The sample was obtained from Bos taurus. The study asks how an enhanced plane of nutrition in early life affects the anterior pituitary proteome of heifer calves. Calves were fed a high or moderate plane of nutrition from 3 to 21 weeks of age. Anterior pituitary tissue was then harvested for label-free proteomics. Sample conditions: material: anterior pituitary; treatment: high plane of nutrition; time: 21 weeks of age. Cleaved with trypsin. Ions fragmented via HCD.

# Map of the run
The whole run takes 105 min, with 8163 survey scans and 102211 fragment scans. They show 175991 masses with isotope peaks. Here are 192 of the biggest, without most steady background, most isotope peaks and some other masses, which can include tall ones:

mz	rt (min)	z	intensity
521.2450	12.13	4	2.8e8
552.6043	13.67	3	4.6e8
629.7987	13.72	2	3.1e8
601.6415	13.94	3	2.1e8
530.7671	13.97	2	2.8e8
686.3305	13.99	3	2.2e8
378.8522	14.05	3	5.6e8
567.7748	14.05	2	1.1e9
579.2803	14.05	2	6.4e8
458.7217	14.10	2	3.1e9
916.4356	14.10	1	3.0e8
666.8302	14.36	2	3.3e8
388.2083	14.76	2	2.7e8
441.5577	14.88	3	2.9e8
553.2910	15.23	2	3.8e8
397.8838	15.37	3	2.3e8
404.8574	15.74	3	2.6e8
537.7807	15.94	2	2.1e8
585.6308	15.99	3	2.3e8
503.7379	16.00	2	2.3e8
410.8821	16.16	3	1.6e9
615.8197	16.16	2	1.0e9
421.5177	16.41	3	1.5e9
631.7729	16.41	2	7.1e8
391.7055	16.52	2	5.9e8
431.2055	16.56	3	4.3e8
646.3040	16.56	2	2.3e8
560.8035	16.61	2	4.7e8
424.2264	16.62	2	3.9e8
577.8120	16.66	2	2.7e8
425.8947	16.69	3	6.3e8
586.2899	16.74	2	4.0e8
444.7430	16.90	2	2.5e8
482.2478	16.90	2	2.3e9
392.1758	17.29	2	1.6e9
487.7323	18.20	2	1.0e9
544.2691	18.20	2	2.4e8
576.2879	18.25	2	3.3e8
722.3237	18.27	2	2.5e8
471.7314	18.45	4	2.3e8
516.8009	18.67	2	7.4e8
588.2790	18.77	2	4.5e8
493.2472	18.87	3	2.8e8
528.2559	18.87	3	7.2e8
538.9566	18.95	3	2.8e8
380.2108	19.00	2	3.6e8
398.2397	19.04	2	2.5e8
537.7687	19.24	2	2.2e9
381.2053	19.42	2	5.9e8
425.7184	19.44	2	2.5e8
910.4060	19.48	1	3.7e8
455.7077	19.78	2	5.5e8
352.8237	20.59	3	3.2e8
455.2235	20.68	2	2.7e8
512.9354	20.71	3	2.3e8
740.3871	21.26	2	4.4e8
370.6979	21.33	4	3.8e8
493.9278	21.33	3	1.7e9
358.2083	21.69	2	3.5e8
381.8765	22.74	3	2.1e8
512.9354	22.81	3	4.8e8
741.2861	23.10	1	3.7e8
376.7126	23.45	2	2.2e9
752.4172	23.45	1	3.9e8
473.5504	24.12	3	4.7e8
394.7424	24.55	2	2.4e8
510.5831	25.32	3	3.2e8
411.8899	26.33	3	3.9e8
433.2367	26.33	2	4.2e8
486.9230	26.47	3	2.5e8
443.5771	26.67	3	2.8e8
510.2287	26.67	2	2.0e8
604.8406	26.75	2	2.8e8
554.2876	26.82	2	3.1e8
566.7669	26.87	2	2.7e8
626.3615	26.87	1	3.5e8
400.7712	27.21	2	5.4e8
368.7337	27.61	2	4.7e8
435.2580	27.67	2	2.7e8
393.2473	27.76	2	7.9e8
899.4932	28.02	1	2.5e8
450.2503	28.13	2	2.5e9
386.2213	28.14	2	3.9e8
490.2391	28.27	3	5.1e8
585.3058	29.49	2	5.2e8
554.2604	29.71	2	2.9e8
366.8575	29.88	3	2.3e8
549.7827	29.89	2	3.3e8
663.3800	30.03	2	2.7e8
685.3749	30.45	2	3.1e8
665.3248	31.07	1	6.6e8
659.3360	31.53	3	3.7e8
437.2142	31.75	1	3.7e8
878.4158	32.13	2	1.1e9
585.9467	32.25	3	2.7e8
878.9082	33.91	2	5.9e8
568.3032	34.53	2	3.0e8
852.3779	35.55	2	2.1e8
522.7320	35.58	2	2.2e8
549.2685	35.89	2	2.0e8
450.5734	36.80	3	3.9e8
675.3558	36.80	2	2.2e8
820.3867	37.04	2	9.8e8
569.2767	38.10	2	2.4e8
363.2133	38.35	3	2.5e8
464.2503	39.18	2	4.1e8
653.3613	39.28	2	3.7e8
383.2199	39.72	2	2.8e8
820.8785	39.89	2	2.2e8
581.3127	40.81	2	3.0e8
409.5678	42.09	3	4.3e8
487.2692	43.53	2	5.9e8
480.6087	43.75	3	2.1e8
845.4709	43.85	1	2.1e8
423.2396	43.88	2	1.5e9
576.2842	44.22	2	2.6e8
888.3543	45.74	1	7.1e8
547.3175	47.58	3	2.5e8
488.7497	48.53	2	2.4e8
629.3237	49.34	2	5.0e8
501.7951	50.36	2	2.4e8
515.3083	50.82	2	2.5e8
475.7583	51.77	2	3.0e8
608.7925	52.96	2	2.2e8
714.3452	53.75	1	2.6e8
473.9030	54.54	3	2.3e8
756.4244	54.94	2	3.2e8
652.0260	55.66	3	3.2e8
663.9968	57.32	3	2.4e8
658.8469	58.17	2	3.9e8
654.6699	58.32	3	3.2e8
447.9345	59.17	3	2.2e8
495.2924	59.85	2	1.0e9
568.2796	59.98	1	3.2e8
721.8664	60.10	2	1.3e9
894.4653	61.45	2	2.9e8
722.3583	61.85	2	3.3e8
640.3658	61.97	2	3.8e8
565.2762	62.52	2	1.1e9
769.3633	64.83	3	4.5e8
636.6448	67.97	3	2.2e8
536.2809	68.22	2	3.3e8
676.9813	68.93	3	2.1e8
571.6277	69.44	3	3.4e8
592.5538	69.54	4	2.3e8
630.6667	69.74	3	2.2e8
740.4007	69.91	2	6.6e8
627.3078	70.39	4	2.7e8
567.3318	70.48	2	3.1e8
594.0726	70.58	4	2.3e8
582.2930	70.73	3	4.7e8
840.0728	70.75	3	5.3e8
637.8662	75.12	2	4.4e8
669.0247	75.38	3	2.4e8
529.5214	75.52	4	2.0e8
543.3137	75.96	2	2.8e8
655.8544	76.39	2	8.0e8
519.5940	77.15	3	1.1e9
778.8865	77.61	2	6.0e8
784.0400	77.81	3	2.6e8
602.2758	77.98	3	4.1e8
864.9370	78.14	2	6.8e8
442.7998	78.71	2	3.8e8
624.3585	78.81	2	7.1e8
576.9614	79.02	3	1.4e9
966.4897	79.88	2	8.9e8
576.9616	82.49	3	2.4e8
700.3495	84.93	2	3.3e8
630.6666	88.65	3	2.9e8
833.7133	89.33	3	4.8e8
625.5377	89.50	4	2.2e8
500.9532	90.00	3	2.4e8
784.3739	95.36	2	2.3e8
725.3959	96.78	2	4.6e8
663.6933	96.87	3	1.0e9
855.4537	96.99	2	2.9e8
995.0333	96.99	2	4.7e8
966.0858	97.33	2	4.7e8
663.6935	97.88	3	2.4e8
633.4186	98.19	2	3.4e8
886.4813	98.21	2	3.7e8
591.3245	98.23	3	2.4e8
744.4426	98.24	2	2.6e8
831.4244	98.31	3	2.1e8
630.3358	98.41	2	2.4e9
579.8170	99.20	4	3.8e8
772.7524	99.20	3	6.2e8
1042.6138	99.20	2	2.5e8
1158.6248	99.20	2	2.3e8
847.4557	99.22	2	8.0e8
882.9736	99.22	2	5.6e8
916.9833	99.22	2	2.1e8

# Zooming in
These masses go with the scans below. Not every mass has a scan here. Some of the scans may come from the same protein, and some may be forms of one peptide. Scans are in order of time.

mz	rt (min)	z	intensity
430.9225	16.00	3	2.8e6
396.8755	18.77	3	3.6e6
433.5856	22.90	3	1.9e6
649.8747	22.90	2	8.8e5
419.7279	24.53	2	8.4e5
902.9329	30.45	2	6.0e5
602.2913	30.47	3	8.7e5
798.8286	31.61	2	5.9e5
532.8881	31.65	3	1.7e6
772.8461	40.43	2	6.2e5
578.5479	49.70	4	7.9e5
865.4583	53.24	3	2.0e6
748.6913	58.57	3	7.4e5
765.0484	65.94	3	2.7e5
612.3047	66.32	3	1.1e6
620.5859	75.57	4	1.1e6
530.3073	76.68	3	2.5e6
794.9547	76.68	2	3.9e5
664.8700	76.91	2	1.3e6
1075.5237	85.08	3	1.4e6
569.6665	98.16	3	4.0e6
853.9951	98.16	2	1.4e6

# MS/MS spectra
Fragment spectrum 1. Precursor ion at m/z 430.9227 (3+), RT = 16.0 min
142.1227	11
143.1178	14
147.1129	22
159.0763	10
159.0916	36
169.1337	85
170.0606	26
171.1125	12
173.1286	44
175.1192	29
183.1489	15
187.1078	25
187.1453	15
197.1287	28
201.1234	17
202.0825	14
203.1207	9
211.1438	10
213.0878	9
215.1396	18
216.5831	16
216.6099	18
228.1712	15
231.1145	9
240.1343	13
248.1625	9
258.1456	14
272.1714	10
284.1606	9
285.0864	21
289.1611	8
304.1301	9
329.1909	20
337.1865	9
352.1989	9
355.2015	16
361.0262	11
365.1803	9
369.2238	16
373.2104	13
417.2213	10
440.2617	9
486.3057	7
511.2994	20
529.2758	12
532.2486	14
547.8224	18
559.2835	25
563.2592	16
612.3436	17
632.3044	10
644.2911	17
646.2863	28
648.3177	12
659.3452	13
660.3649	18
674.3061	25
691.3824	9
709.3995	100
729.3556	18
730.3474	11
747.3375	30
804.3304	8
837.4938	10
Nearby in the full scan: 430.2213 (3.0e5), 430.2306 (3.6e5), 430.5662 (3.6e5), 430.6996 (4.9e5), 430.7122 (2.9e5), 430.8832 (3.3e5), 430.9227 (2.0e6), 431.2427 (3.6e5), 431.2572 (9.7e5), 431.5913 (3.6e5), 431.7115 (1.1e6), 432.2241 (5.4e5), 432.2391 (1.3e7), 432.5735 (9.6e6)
Peak assignments: 175.1192 = y1, 272.1714 = y2, 369.2238 = y3, 440.2617 = y4, 511.2994 = y5, 612.3436 = y6, 709.3995 = y7, 837.4938 = y8, 547.8224 = y11²⁺, 197.1287 = b2, 284.1606 = b3, 355.2015 = b4, 352.1989 = y3-NH3, 691.3824 = y7-H2O, 337.1865 = b4-H2O, 169.1337 = a2, 240.1343 = AAP internal, 258.1456 = VSA internal
Proposed peptide: PVSAVKPTAAPPR
Certainty: fairly confident

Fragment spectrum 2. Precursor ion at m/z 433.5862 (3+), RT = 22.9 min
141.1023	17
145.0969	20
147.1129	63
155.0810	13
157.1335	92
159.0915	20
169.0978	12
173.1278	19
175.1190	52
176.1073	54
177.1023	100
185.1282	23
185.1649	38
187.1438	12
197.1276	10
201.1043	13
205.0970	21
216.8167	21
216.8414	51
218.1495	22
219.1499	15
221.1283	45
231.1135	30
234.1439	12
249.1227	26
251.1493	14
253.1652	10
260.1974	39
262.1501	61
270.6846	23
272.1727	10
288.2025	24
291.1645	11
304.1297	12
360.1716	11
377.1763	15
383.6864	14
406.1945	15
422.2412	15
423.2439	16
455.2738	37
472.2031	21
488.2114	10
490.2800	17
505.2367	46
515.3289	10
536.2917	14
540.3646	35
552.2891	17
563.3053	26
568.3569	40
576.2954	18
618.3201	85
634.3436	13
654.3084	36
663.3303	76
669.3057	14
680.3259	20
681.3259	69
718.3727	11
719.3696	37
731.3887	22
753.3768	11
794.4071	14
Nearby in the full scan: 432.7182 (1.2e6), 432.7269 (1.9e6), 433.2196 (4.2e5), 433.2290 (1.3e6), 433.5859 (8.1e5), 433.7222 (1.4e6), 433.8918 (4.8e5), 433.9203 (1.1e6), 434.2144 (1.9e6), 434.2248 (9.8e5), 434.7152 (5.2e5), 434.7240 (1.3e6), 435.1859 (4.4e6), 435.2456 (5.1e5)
Peak assignments: 147.1129 = y1, 260.1974 = y2, 563.3053 = y5, 634.3436 = y6, 731.3887 = y7, 455.2738 = b4, 568.3569 = b5, 253.1652 = b2-NH3, 540.3646 = a5
Proposed peptide: IRQGLPATSDIK
Certainty: fairly confident
Protein: Probable phospholipid-transporting ATPase IA (ATP8A1, Q29449)
Probable co-eluting peptide: FTLQDSR (2+), giving 175.1190 = y1, 249.1227 = b2, 262.1501 = y2, 377.1763 = y3, 505.2367 = y4, 618.3201 = y5, 719.3696 = y6

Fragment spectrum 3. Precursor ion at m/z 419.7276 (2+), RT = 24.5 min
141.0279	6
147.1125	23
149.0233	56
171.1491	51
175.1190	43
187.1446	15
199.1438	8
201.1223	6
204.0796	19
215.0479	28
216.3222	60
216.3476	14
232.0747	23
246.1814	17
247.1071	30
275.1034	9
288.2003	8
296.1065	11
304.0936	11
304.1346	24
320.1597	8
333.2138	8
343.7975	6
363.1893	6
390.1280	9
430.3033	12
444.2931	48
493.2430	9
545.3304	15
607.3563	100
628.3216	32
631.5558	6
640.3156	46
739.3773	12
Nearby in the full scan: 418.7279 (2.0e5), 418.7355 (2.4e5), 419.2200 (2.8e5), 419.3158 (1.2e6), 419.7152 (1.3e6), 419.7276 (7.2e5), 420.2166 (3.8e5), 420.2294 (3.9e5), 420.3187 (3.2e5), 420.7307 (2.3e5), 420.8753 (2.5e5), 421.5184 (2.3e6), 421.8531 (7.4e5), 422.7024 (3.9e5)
Peak assignments: 147.1125 = y1, 246.1814 = y2, 333.2138 = y3, 493.2430 = y4, 640.3156 = y5, 739.3773 = y6, 199.1438 = b2, 171.1491 = a2
Proposed peptide: VVFC(cam)SVK
Certainty: confident
Protein: SUMO-activating enzyme subunit 1 (SAE1, A2VE14)

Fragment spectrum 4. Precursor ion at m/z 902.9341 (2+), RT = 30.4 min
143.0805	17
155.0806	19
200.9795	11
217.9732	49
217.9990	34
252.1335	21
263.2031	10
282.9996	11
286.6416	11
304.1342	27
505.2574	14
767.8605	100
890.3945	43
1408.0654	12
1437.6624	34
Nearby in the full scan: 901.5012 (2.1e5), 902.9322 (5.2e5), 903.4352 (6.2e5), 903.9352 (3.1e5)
Peak assignments: 890.3945 = y7, 1437.6624 = y13, 767.8605 = y14²⁺, 143.0805 = b2, 155.0806 = PG internal, 252.1335 = PPG internal
Proposed peptide: AAQPPGPPAQPC(cam)QLC(cam)GR
Certainty: fairly confident
Protein: Zinc finger protein 428 (ZNF428, E1BJ55)

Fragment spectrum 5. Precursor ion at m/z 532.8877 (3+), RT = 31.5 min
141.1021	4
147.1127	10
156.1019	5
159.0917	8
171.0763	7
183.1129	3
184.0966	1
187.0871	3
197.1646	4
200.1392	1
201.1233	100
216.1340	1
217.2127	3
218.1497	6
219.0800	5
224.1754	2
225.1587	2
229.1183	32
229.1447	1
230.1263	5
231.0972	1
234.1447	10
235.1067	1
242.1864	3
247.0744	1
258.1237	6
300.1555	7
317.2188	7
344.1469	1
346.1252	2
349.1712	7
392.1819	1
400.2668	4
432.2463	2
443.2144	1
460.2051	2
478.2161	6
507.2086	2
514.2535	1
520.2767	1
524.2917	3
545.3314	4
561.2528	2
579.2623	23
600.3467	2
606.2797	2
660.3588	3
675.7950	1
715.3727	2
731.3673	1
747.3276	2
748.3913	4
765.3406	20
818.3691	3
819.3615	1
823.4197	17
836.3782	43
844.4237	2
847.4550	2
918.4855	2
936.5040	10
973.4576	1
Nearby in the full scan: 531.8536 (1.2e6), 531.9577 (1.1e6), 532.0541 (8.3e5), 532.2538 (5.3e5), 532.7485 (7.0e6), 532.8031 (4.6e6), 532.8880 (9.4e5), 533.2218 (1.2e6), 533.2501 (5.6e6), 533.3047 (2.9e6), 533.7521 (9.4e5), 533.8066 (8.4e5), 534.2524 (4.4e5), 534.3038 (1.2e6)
Peak assignments: 147.1127 = y1, 400.2668 = y3, 600.3467 = y5, 715.3727 = y6, 844.4237 = y7, 973.4576 = y8, 675.7950 = y11²⁺, 247.0744 = b2, 219.0800 = a2
Proposed peptide: DMDDFEEDAEPRK
Certainty: fairly confident
Protein: 45 kDa calcium-binding protein (SDF4, Q3ZBZ1)
Probable co-eluting peptide: KLYDIDVAK (2+), giving 218.1497 = y2, 242.1864 = b2, 317.2188 = y3, 432.2463 = y4, 520.2767 = b4, 545.3314 = y5, 660.3588 = y6, 748.3913 = b6, 823.4197 = y7, 847.4550 = b7, 936.5040 = y8

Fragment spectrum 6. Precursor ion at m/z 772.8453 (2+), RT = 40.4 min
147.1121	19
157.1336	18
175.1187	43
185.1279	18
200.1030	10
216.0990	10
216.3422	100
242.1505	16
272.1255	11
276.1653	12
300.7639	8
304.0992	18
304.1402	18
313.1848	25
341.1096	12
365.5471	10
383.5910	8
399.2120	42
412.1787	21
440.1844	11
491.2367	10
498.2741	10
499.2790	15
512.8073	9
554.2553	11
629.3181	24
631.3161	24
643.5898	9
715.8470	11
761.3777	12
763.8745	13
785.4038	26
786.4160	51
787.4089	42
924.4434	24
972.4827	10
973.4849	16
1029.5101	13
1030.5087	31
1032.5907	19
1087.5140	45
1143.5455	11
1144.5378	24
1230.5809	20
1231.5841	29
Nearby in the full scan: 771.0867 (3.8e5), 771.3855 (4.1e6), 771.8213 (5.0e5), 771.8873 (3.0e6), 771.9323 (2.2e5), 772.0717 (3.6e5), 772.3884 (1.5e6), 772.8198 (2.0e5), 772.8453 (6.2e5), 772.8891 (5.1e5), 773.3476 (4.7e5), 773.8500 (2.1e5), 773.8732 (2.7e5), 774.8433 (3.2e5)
Peak assignments: 175.1187 = y1, 276.1653 = y2, 761.3777 = y6, 924.4434 = y7, 1087.5140 = y8, 629.3181 = y5-H2O, 341.1096 = b4-H2O, 440.1844 = b5-H2O
Proposed peptide: EGDGVYYNELETR
Certainty: fairly confident
Protein: RNA polymerase II-associated factor 1 homolog (PAF1, Q2KJ14)

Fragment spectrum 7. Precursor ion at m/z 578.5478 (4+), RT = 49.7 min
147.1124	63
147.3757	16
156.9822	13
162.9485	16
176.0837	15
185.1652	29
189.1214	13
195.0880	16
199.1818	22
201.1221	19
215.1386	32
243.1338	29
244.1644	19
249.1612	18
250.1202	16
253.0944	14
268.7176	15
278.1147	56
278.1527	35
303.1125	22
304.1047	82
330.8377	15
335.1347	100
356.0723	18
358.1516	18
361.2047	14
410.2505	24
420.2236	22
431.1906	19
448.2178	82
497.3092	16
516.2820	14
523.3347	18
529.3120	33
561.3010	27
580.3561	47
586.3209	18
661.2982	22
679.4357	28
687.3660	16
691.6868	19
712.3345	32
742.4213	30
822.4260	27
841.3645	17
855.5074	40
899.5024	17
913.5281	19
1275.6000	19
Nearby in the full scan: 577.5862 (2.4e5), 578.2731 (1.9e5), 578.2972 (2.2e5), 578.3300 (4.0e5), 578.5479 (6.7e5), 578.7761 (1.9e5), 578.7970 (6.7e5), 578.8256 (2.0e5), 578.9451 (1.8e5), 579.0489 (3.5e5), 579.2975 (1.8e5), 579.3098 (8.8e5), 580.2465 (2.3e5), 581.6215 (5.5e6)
Peak assignments: 147.1124 = y1, 278.1527 = y2, 712.3345 = y6, 1275.6000 = y11, 410.2505 = b4, 523.3347 = b5, 580.3561 = b6, 899.5024 = b9, 358.1516 = YGH internal
Proposed peptide: RPVGIGVYGHPSHLESAFEMK
Certainty: confident
Protein: Chromosome 6 open reading frame 120 (C6orf120, A0AAA9SZD2)

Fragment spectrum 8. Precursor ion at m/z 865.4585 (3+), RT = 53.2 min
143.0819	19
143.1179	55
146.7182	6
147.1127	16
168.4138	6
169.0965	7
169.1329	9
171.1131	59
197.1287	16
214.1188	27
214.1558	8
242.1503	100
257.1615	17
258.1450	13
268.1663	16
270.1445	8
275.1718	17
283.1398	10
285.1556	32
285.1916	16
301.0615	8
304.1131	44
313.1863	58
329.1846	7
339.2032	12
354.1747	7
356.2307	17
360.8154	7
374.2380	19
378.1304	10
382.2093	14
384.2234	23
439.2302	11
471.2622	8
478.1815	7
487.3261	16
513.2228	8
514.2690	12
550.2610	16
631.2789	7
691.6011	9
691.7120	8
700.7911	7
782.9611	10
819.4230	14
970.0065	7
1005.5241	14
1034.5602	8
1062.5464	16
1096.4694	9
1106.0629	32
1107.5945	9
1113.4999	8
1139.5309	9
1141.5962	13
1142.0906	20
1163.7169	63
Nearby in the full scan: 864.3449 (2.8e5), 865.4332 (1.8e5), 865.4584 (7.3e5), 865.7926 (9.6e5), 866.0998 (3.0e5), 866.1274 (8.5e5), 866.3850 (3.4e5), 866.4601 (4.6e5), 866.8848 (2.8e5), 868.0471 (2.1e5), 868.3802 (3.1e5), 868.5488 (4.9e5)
Peak assignments: 147.1127 = y1, 275.1718 = y2, 374.2380 = y3, 487.3261 = y4, 1163.7169 = y11, 782.9611 = y15²⁺, 970.0065 = y19²⁺, 1005.5241 = y20²⁺, 1062.5464 = y22²⁺, 1106.0629 = y23²⁺, 1141.5962 = y24²⁺, 171.1131 = b2, 242.1503 = b3, 313.1863 = b4, 384.2234 = b5, 471.2622 = b6, 257.1615 = y2-H2O, 258.1450 = y2-NH3, 356.2307 = y3-H2O, 285.1916 = y5-NH3²⁺, 143.1179 = a2, 214.1558 = a3, 143.0819 = AA internal, 169.1329 = PV-CO internal, 197.1287 = PV internal, 214.1188 = AAA internal, 382.2093 = GPVQ internal, 1142.0906 = y24²⁺ isotope
Proposed peptide: AVAAASGGAGDAMESGKPGPVQVVLVQK
Certainty: fairly confident
Protein: ATL3 protein (ATL3, A5PJD6)

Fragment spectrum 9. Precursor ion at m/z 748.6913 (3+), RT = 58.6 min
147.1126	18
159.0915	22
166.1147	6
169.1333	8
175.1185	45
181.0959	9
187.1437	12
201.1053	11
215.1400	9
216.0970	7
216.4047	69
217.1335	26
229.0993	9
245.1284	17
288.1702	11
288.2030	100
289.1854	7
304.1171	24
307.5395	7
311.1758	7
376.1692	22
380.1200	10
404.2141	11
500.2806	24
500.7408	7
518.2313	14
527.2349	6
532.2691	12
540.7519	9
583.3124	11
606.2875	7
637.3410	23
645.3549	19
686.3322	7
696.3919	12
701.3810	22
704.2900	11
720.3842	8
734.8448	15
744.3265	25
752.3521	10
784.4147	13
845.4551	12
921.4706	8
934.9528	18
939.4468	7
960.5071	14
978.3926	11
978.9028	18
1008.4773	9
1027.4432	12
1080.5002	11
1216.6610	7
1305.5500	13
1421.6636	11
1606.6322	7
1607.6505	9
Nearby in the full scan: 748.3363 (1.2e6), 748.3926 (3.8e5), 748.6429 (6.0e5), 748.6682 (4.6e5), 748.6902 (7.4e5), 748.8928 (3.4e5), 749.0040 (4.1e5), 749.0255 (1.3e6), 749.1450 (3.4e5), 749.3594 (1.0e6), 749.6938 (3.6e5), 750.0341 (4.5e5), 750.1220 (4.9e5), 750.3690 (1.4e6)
Peak assignments: 147.1126 = y1, 289.1854 = y3, 404.2141 = y4, 532.2691 = y5, 645.3549 = y6, 960.5071 = y9, 1421.6636 = y14, 934.9528 = y18²⁺, 1008.4773 = y19²⁺, 229.0993 = b2, 376.1692 = b3, 686.3322 = b6, 201.1053 = a2
Proposed peptide: MPFPVNHGTSSEDSLLQDAAK
Certainty: confident
Protein: Ubiquitin carboxyl-terminal hydrolase isozyme L1 (UCHL1, P23356)

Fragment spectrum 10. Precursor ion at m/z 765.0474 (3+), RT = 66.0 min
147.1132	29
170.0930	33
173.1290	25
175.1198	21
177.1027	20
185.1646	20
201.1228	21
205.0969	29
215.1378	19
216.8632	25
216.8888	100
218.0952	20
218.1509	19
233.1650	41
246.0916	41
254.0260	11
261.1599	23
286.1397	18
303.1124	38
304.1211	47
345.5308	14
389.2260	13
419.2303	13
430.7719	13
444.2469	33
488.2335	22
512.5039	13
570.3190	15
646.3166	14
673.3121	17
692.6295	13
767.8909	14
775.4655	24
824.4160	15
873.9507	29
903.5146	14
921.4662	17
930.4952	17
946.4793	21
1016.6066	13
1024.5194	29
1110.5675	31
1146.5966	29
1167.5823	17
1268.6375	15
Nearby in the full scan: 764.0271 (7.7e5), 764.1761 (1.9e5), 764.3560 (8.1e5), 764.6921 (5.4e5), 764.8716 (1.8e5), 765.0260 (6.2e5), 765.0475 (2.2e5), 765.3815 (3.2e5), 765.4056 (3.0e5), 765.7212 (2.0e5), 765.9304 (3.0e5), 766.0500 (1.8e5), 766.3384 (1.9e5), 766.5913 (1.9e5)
Peak assignments: 175.1198 = y1, 767.8909 = y14²⁺, 824.4160 = y15²⁺, 873.9507 = y16²⁺, 930.4952 = y17²⁺, 1024.5194 = y19²⁺, 246.0916 = b2, 303.1124 = b3, 646.3166 = b6, 218.0952 = a2, 286.1397 = LDG internal
Proposed peptide: NMGMIVINEGSLDGTRETLSR
Certainty: fairly confident
Protein: Probable phospholipid-transporting ATPase IA (ATP8A1, Q29449)

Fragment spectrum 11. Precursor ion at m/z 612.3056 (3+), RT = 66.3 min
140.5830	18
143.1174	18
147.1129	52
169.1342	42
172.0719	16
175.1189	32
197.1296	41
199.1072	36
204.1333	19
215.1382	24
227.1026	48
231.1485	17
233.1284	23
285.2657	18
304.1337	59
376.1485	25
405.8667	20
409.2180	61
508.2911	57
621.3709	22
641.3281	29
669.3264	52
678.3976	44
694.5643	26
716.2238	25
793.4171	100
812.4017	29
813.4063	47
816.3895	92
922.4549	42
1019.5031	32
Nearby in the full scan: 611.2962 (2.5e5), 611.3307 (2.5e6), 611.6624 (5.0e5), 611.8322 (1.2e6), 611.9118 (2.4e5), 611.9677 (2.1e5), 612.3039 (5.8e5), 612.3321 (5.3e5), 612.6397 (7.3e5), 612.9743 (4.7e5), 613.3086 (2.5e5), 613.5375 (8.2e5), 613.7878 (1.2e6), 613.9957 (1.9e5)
Peak assignments: 175.1189 = y1, 409.2180 = y3, 508.2911 = y4, 621.3709 = y5, 678.3976 = y6, 793.4171 = y7, 922.4549 = y8, 1019.5031 = y9, 669.3264 = b5, 816.3895 = b6, 641.3281 = a5, 199.1072 = PE-CO internal, 227.1026 = PE internal
Proposed peptide: KYDYVFPEN(deam)GLVAYR
Certainty: confident
Protein: Phosphomannomutase 2 (PMM2, Q3SZJ9)

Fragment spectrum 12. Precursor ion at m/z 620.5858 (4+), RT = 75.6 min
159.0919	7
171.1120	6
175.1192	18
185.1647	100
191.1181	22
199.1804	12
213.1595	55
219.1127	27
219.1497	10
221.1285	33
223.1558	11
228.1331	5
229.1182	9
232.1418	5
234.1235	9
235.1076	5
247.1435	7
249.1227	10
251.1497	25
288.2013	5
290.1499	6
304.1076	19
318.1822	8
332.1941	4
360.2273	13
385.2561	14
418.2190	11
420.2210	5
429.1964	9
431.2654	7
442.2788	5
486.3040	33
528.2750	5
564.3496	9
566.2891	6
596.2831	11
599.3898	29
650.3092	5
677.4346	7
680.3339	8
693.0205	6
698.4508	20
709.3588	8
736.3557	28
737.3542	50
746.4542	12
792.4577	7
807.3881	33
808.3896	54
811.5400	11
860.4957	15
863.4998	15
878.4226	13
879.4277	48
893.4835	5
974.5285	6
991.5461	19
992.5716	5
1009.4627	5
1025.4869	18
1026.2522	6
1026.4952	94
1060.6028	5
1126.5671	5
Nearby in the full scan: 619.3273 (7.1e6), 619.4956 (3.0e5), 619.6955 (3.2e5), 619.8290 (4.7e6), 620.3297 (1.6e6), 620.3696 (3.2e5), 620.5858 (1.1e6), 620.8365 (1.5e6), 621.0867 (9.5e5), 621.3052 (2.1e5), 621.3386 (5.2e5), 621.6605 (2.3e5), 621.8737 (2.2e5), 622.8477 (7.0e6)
Peak assignments: 175.1192 = y1, 288.2013 = y2, 385.2561 = y3, 486.3040 = y4, 599.3898 = y5, 746.4542 = y6, 860.4957 = y7, 1060.6028 = y9, 251.1497 = b2, 290.1499 = b6²⁺, 223.1558 = a2
Proposed peptide: HLGAAERDFIHTASINFLTPLR
Certainty: fairly confident
Protein: Endophilin-B2 (SH3GLB2, Q08DK5)

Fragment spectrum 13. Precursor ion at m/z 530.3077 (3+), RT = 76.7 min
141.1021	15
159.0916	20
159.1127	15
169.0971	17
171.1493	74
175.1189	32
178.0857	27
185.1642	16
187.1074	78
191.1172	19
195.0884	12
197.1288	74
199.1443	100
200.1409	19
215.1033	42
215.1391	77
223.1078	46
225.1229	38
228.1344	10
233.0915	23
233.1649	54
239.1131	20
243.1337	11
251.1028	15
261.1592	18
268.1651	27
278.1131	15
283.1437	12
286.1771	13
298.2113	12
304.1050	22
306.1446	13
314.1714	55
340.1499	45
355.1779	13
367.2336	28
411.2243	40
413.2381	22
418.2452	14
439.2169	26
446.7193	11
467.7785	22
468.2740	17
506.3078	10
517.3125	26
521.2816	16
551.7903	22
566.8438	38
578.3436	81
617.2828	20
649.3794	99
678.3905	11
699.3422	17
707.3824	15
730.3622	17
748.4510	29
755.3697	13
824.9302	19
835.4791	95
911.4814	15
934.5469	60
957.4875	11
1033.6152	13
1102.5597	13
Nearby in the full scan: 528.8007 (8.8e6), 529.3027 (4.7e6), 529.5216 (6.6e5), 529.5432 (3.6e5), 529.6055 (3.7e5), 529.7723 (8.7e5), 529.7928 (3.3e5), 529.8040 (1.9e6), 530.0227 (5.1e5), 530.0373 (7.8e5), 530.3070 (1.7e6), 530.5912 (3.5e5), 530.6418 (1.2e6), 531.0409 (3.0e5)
Peak assignments: 261.1592 = y4²⁺, 578.3436 = y5, 649.3794 = y6, 748.4510 = y7, 835.4791 = y8, 418.2452 = y8²⁺, 934.5469 = y9, 467.7785 = y9²⁺, 1033.6152 = y10, 517.3125 = y10²⁺, 566.8438 = y11²⁺, 243.1337 = b2, 225.1229 = b2-H2O, 340.1499 = b3-H2O, 439.2169 = b4-H2O, 215.1391 = a2, 228.1344 = VAG internal, 268.1651 = VVS-H2O internal, 286.1771 = VVS internal, 298.2113 = VVV internal, 314.1714 = DVV internal, 413.2381 = DVVV internal
Proposed peptide: ELDVVVVSVAGAFRK
Certainty: confident
Protein: ATL3 protein (ATL3, A5PJD6)

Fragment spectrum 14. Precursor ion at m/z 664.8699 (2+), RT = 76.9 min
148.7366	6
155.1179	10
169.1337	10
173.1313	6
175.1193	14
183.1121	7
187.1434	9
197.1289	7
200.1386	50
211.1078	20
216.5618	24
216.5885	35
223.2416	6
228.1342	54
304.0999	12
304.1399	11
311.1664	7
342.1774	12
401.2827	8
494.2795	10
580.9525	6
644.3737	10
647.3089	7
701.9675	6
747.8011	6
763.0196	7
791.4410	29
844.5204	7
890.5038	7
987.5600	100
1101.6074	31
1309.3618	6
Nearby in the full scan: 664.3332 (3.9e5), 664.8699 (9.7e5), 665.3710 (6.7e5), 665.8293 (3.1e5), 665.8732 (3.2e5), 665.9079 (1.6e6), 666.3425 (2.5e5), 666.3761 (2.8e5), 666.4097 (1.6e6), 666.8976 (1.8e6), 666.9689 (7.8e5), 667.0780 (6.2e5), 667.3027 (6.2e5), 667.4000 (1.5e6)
Peak assignments: 175.1193 = y1, 401.2827 = y3, 644.3737 = y5, 791.4410 = y6, 890.5038 = y7, 987.5600 = y8, 494.2795 = y8²⁺, 1101.6074 = y9, 228.1342 = b2, 342.1774 = b3, 211.1078 = b2-NH3, 200.1386 = a2, 169.1337 = PV-CO internal, 197.1289 = PV internal
Proposed peptide: NLNPVFNEILR
Certainty: confident
Protein: Synaptotagmin-like protein 1 (SYTL1, E1BBK9)

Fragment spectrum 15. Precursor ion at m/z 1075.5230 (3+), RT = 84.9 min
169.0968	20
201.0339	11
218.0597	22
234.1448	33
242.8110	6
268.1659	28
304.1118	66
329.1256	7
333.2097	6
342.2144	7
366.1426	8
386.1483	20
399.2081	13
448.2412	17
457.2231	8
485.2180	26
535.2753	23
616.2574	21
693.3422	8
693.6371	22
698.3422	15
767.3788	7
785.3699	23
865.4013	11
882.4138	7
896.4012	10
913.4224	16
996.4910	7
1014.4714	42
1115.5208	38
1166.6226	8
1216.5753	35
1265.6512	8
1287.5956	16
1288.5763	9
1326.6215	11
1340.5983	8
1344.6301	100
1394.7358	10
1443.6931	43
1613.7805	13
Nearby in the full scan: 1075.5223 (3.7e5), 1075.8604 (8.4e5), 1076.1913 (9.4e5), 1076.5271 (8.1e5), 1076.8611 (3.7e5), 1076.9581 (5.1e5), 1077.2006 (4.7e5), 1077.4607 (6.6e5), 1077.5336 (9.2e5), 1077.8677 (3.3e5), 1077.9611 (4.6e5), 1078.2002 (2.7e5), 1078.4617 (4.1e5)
Peak assignments: 234.1448 = y2, 333.2097 = y3, 448.2412 = y4, 535.2753 = y5, 698.3422 = y6, 785.3699 = y7, 913.4224 = y8, 457.2231 = y8²⁺, 1014.4714 = y9, 1115.5208 = y10, 1216.5753 = y11, 1287.5956 = y12, 1344.6301 = y13, 1443.6931 = y14, 1613.7805 = y16, 218.0597 = b2, 386.1483 = b4, 485.2180 = b5, 616.2574 = b6, 1340.5983 = b12, 896.4012 = y8-NH3, 1326.6215 = y13-H2O, 169.0968 = PA internal, 268.1659 = PAV internal, 329.1256 = C(cam)PA internal, 399.2081 = PAVM internal
Proposed peptide: GC(cam)PAVMPIDHVYGTLGIVGATTTQSYSDVSK
Certainty: confident
Protein: Periostin (POSTN, D1Z308)

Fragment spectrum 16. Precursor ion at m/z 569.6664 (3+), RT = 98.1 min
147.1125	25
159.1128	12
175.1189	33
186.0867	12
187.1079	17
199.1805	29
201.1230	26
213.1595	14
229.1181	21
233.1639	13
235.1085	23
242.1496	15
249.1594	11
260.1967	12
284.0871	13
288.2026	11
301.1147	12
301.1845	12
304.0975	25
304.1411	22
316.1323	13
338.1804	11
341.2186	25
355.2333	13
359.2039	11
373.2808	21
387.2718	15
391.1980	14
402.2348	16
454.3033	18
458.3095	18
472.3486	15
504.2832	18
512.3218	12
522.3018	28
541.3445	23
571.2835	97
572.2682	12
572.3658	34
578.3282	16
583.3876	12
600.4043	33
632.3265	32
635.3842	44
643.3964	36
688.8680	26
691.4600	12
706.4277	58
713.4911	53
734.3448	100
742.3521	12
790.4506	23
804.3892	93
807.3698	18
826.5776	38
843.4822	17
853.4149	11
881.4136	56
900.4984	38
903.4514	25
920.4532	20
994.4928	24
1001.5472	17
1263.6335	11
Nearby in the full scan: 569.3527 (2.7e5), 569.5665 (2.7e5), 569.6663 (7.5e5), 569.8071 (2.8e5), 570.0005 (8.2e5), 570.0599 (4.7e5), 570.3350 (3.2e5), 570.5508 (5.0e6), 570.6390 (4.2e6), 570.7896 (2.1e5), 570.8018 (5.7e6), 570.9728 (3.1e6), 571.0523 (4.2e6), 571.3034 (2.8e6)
Peak assignments: 147.1125 = y1, 260.1967 = y2, 373.2808 = y3, 472.3486 = y4, 600.4043 = y5, 713.4911 = y6, 826.5776 = y7, 359.2039 = b3, 571.2835 = b5, 734.3448 = b6, 881.4136 = b7, 994.4928 = b8, 853.4149 = a7, 341.2186 = LQV internal, 355.2333 = LLQ internal, 454.3033 = LLQV internal
Proposed peptide: RTTPDYFLLQVLLK
Certainty: confident
Protein: SUMO-activating enzyme subunit 1 (SAE1, A2VE14)

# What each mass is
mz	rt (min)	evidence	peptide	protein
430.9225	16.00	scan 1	PVSAVKPTAAPPR	-
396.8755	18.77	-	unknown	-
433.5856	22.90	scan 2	IRQGLPATSDIK	ATP8A1
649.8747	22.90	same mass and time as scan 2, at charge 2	IRQGLPATSDIK	ATP8A1
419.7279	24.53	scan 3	VVFC(cam)SVK	SAE1
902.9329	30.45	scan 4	AAQPPGPPAQPC(cam)QLC(cam)GR	ZNF428
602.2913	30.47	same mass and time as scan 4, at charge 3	AAQPPGPPAQPC(cam)QLC(cam)GR	ZNF428
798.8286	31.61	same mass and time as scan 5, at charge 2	DMDDFEEDAEPRK	SDF4
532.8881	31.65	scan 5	DMDDFEEDAEPRK	SDF4
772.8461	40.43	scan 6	EGDGVYYNELETR	PAF1
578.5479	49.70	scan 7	RPVGIGVYGHPSHLESAFEMK	C6orf120
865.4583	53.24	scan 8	AVAAASGGAGDAMESGKPGPVQVVLVQK	ATL3
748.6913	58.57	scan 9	MPFPVNHGTSSEDSLLQDAAK	UCHL1
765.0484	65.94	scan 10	NMGMIVINEGSLDGTRETLSR	ATP8A1
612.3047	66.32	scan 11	KYDYVFPEN(deam)GLVAYR	PMM2
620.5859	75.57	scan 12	HLGAAERDFIHTASINFLTPLR	SH3GLB2
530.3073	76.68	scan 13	ELDVVVVSVAGAFRK	ATL3
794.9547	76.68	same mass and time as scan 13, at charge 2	ELDVVVVSVAGAFRK	ATL3
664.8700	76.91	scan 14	NLNPVFNEILR	SYTL1
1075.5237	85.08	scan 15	GC(cam)PAVMPIDHVYGTLGIVGATTTQSYSDVSK	POSTN
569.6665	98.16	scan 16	RTTPDYFLLQVLLK	SAE1
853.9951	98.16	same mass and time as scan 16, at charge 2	RTTPDYFLLQVLLK	SAE1

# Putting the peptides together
- Scans 2 and 10: 2 peptides of Probable phospholipid-transporting ATPase IA (ATP8A1, Q29449). These scans cover residues 196-207 and 690-710 of its 1149 residues.
- Scans 3 and 16: 2 peptides of SUMO-activating enzyme subunit 1 (SAE1, A2VE14). These scans cover residues 211-217 and 235-248 of its 346 residues.
- Scans 8 and 13: 2 peptides of ATL3 protein (ATL3, A5PJD6). These scans cover residues 7-34 and 57-71 of its 541 residues.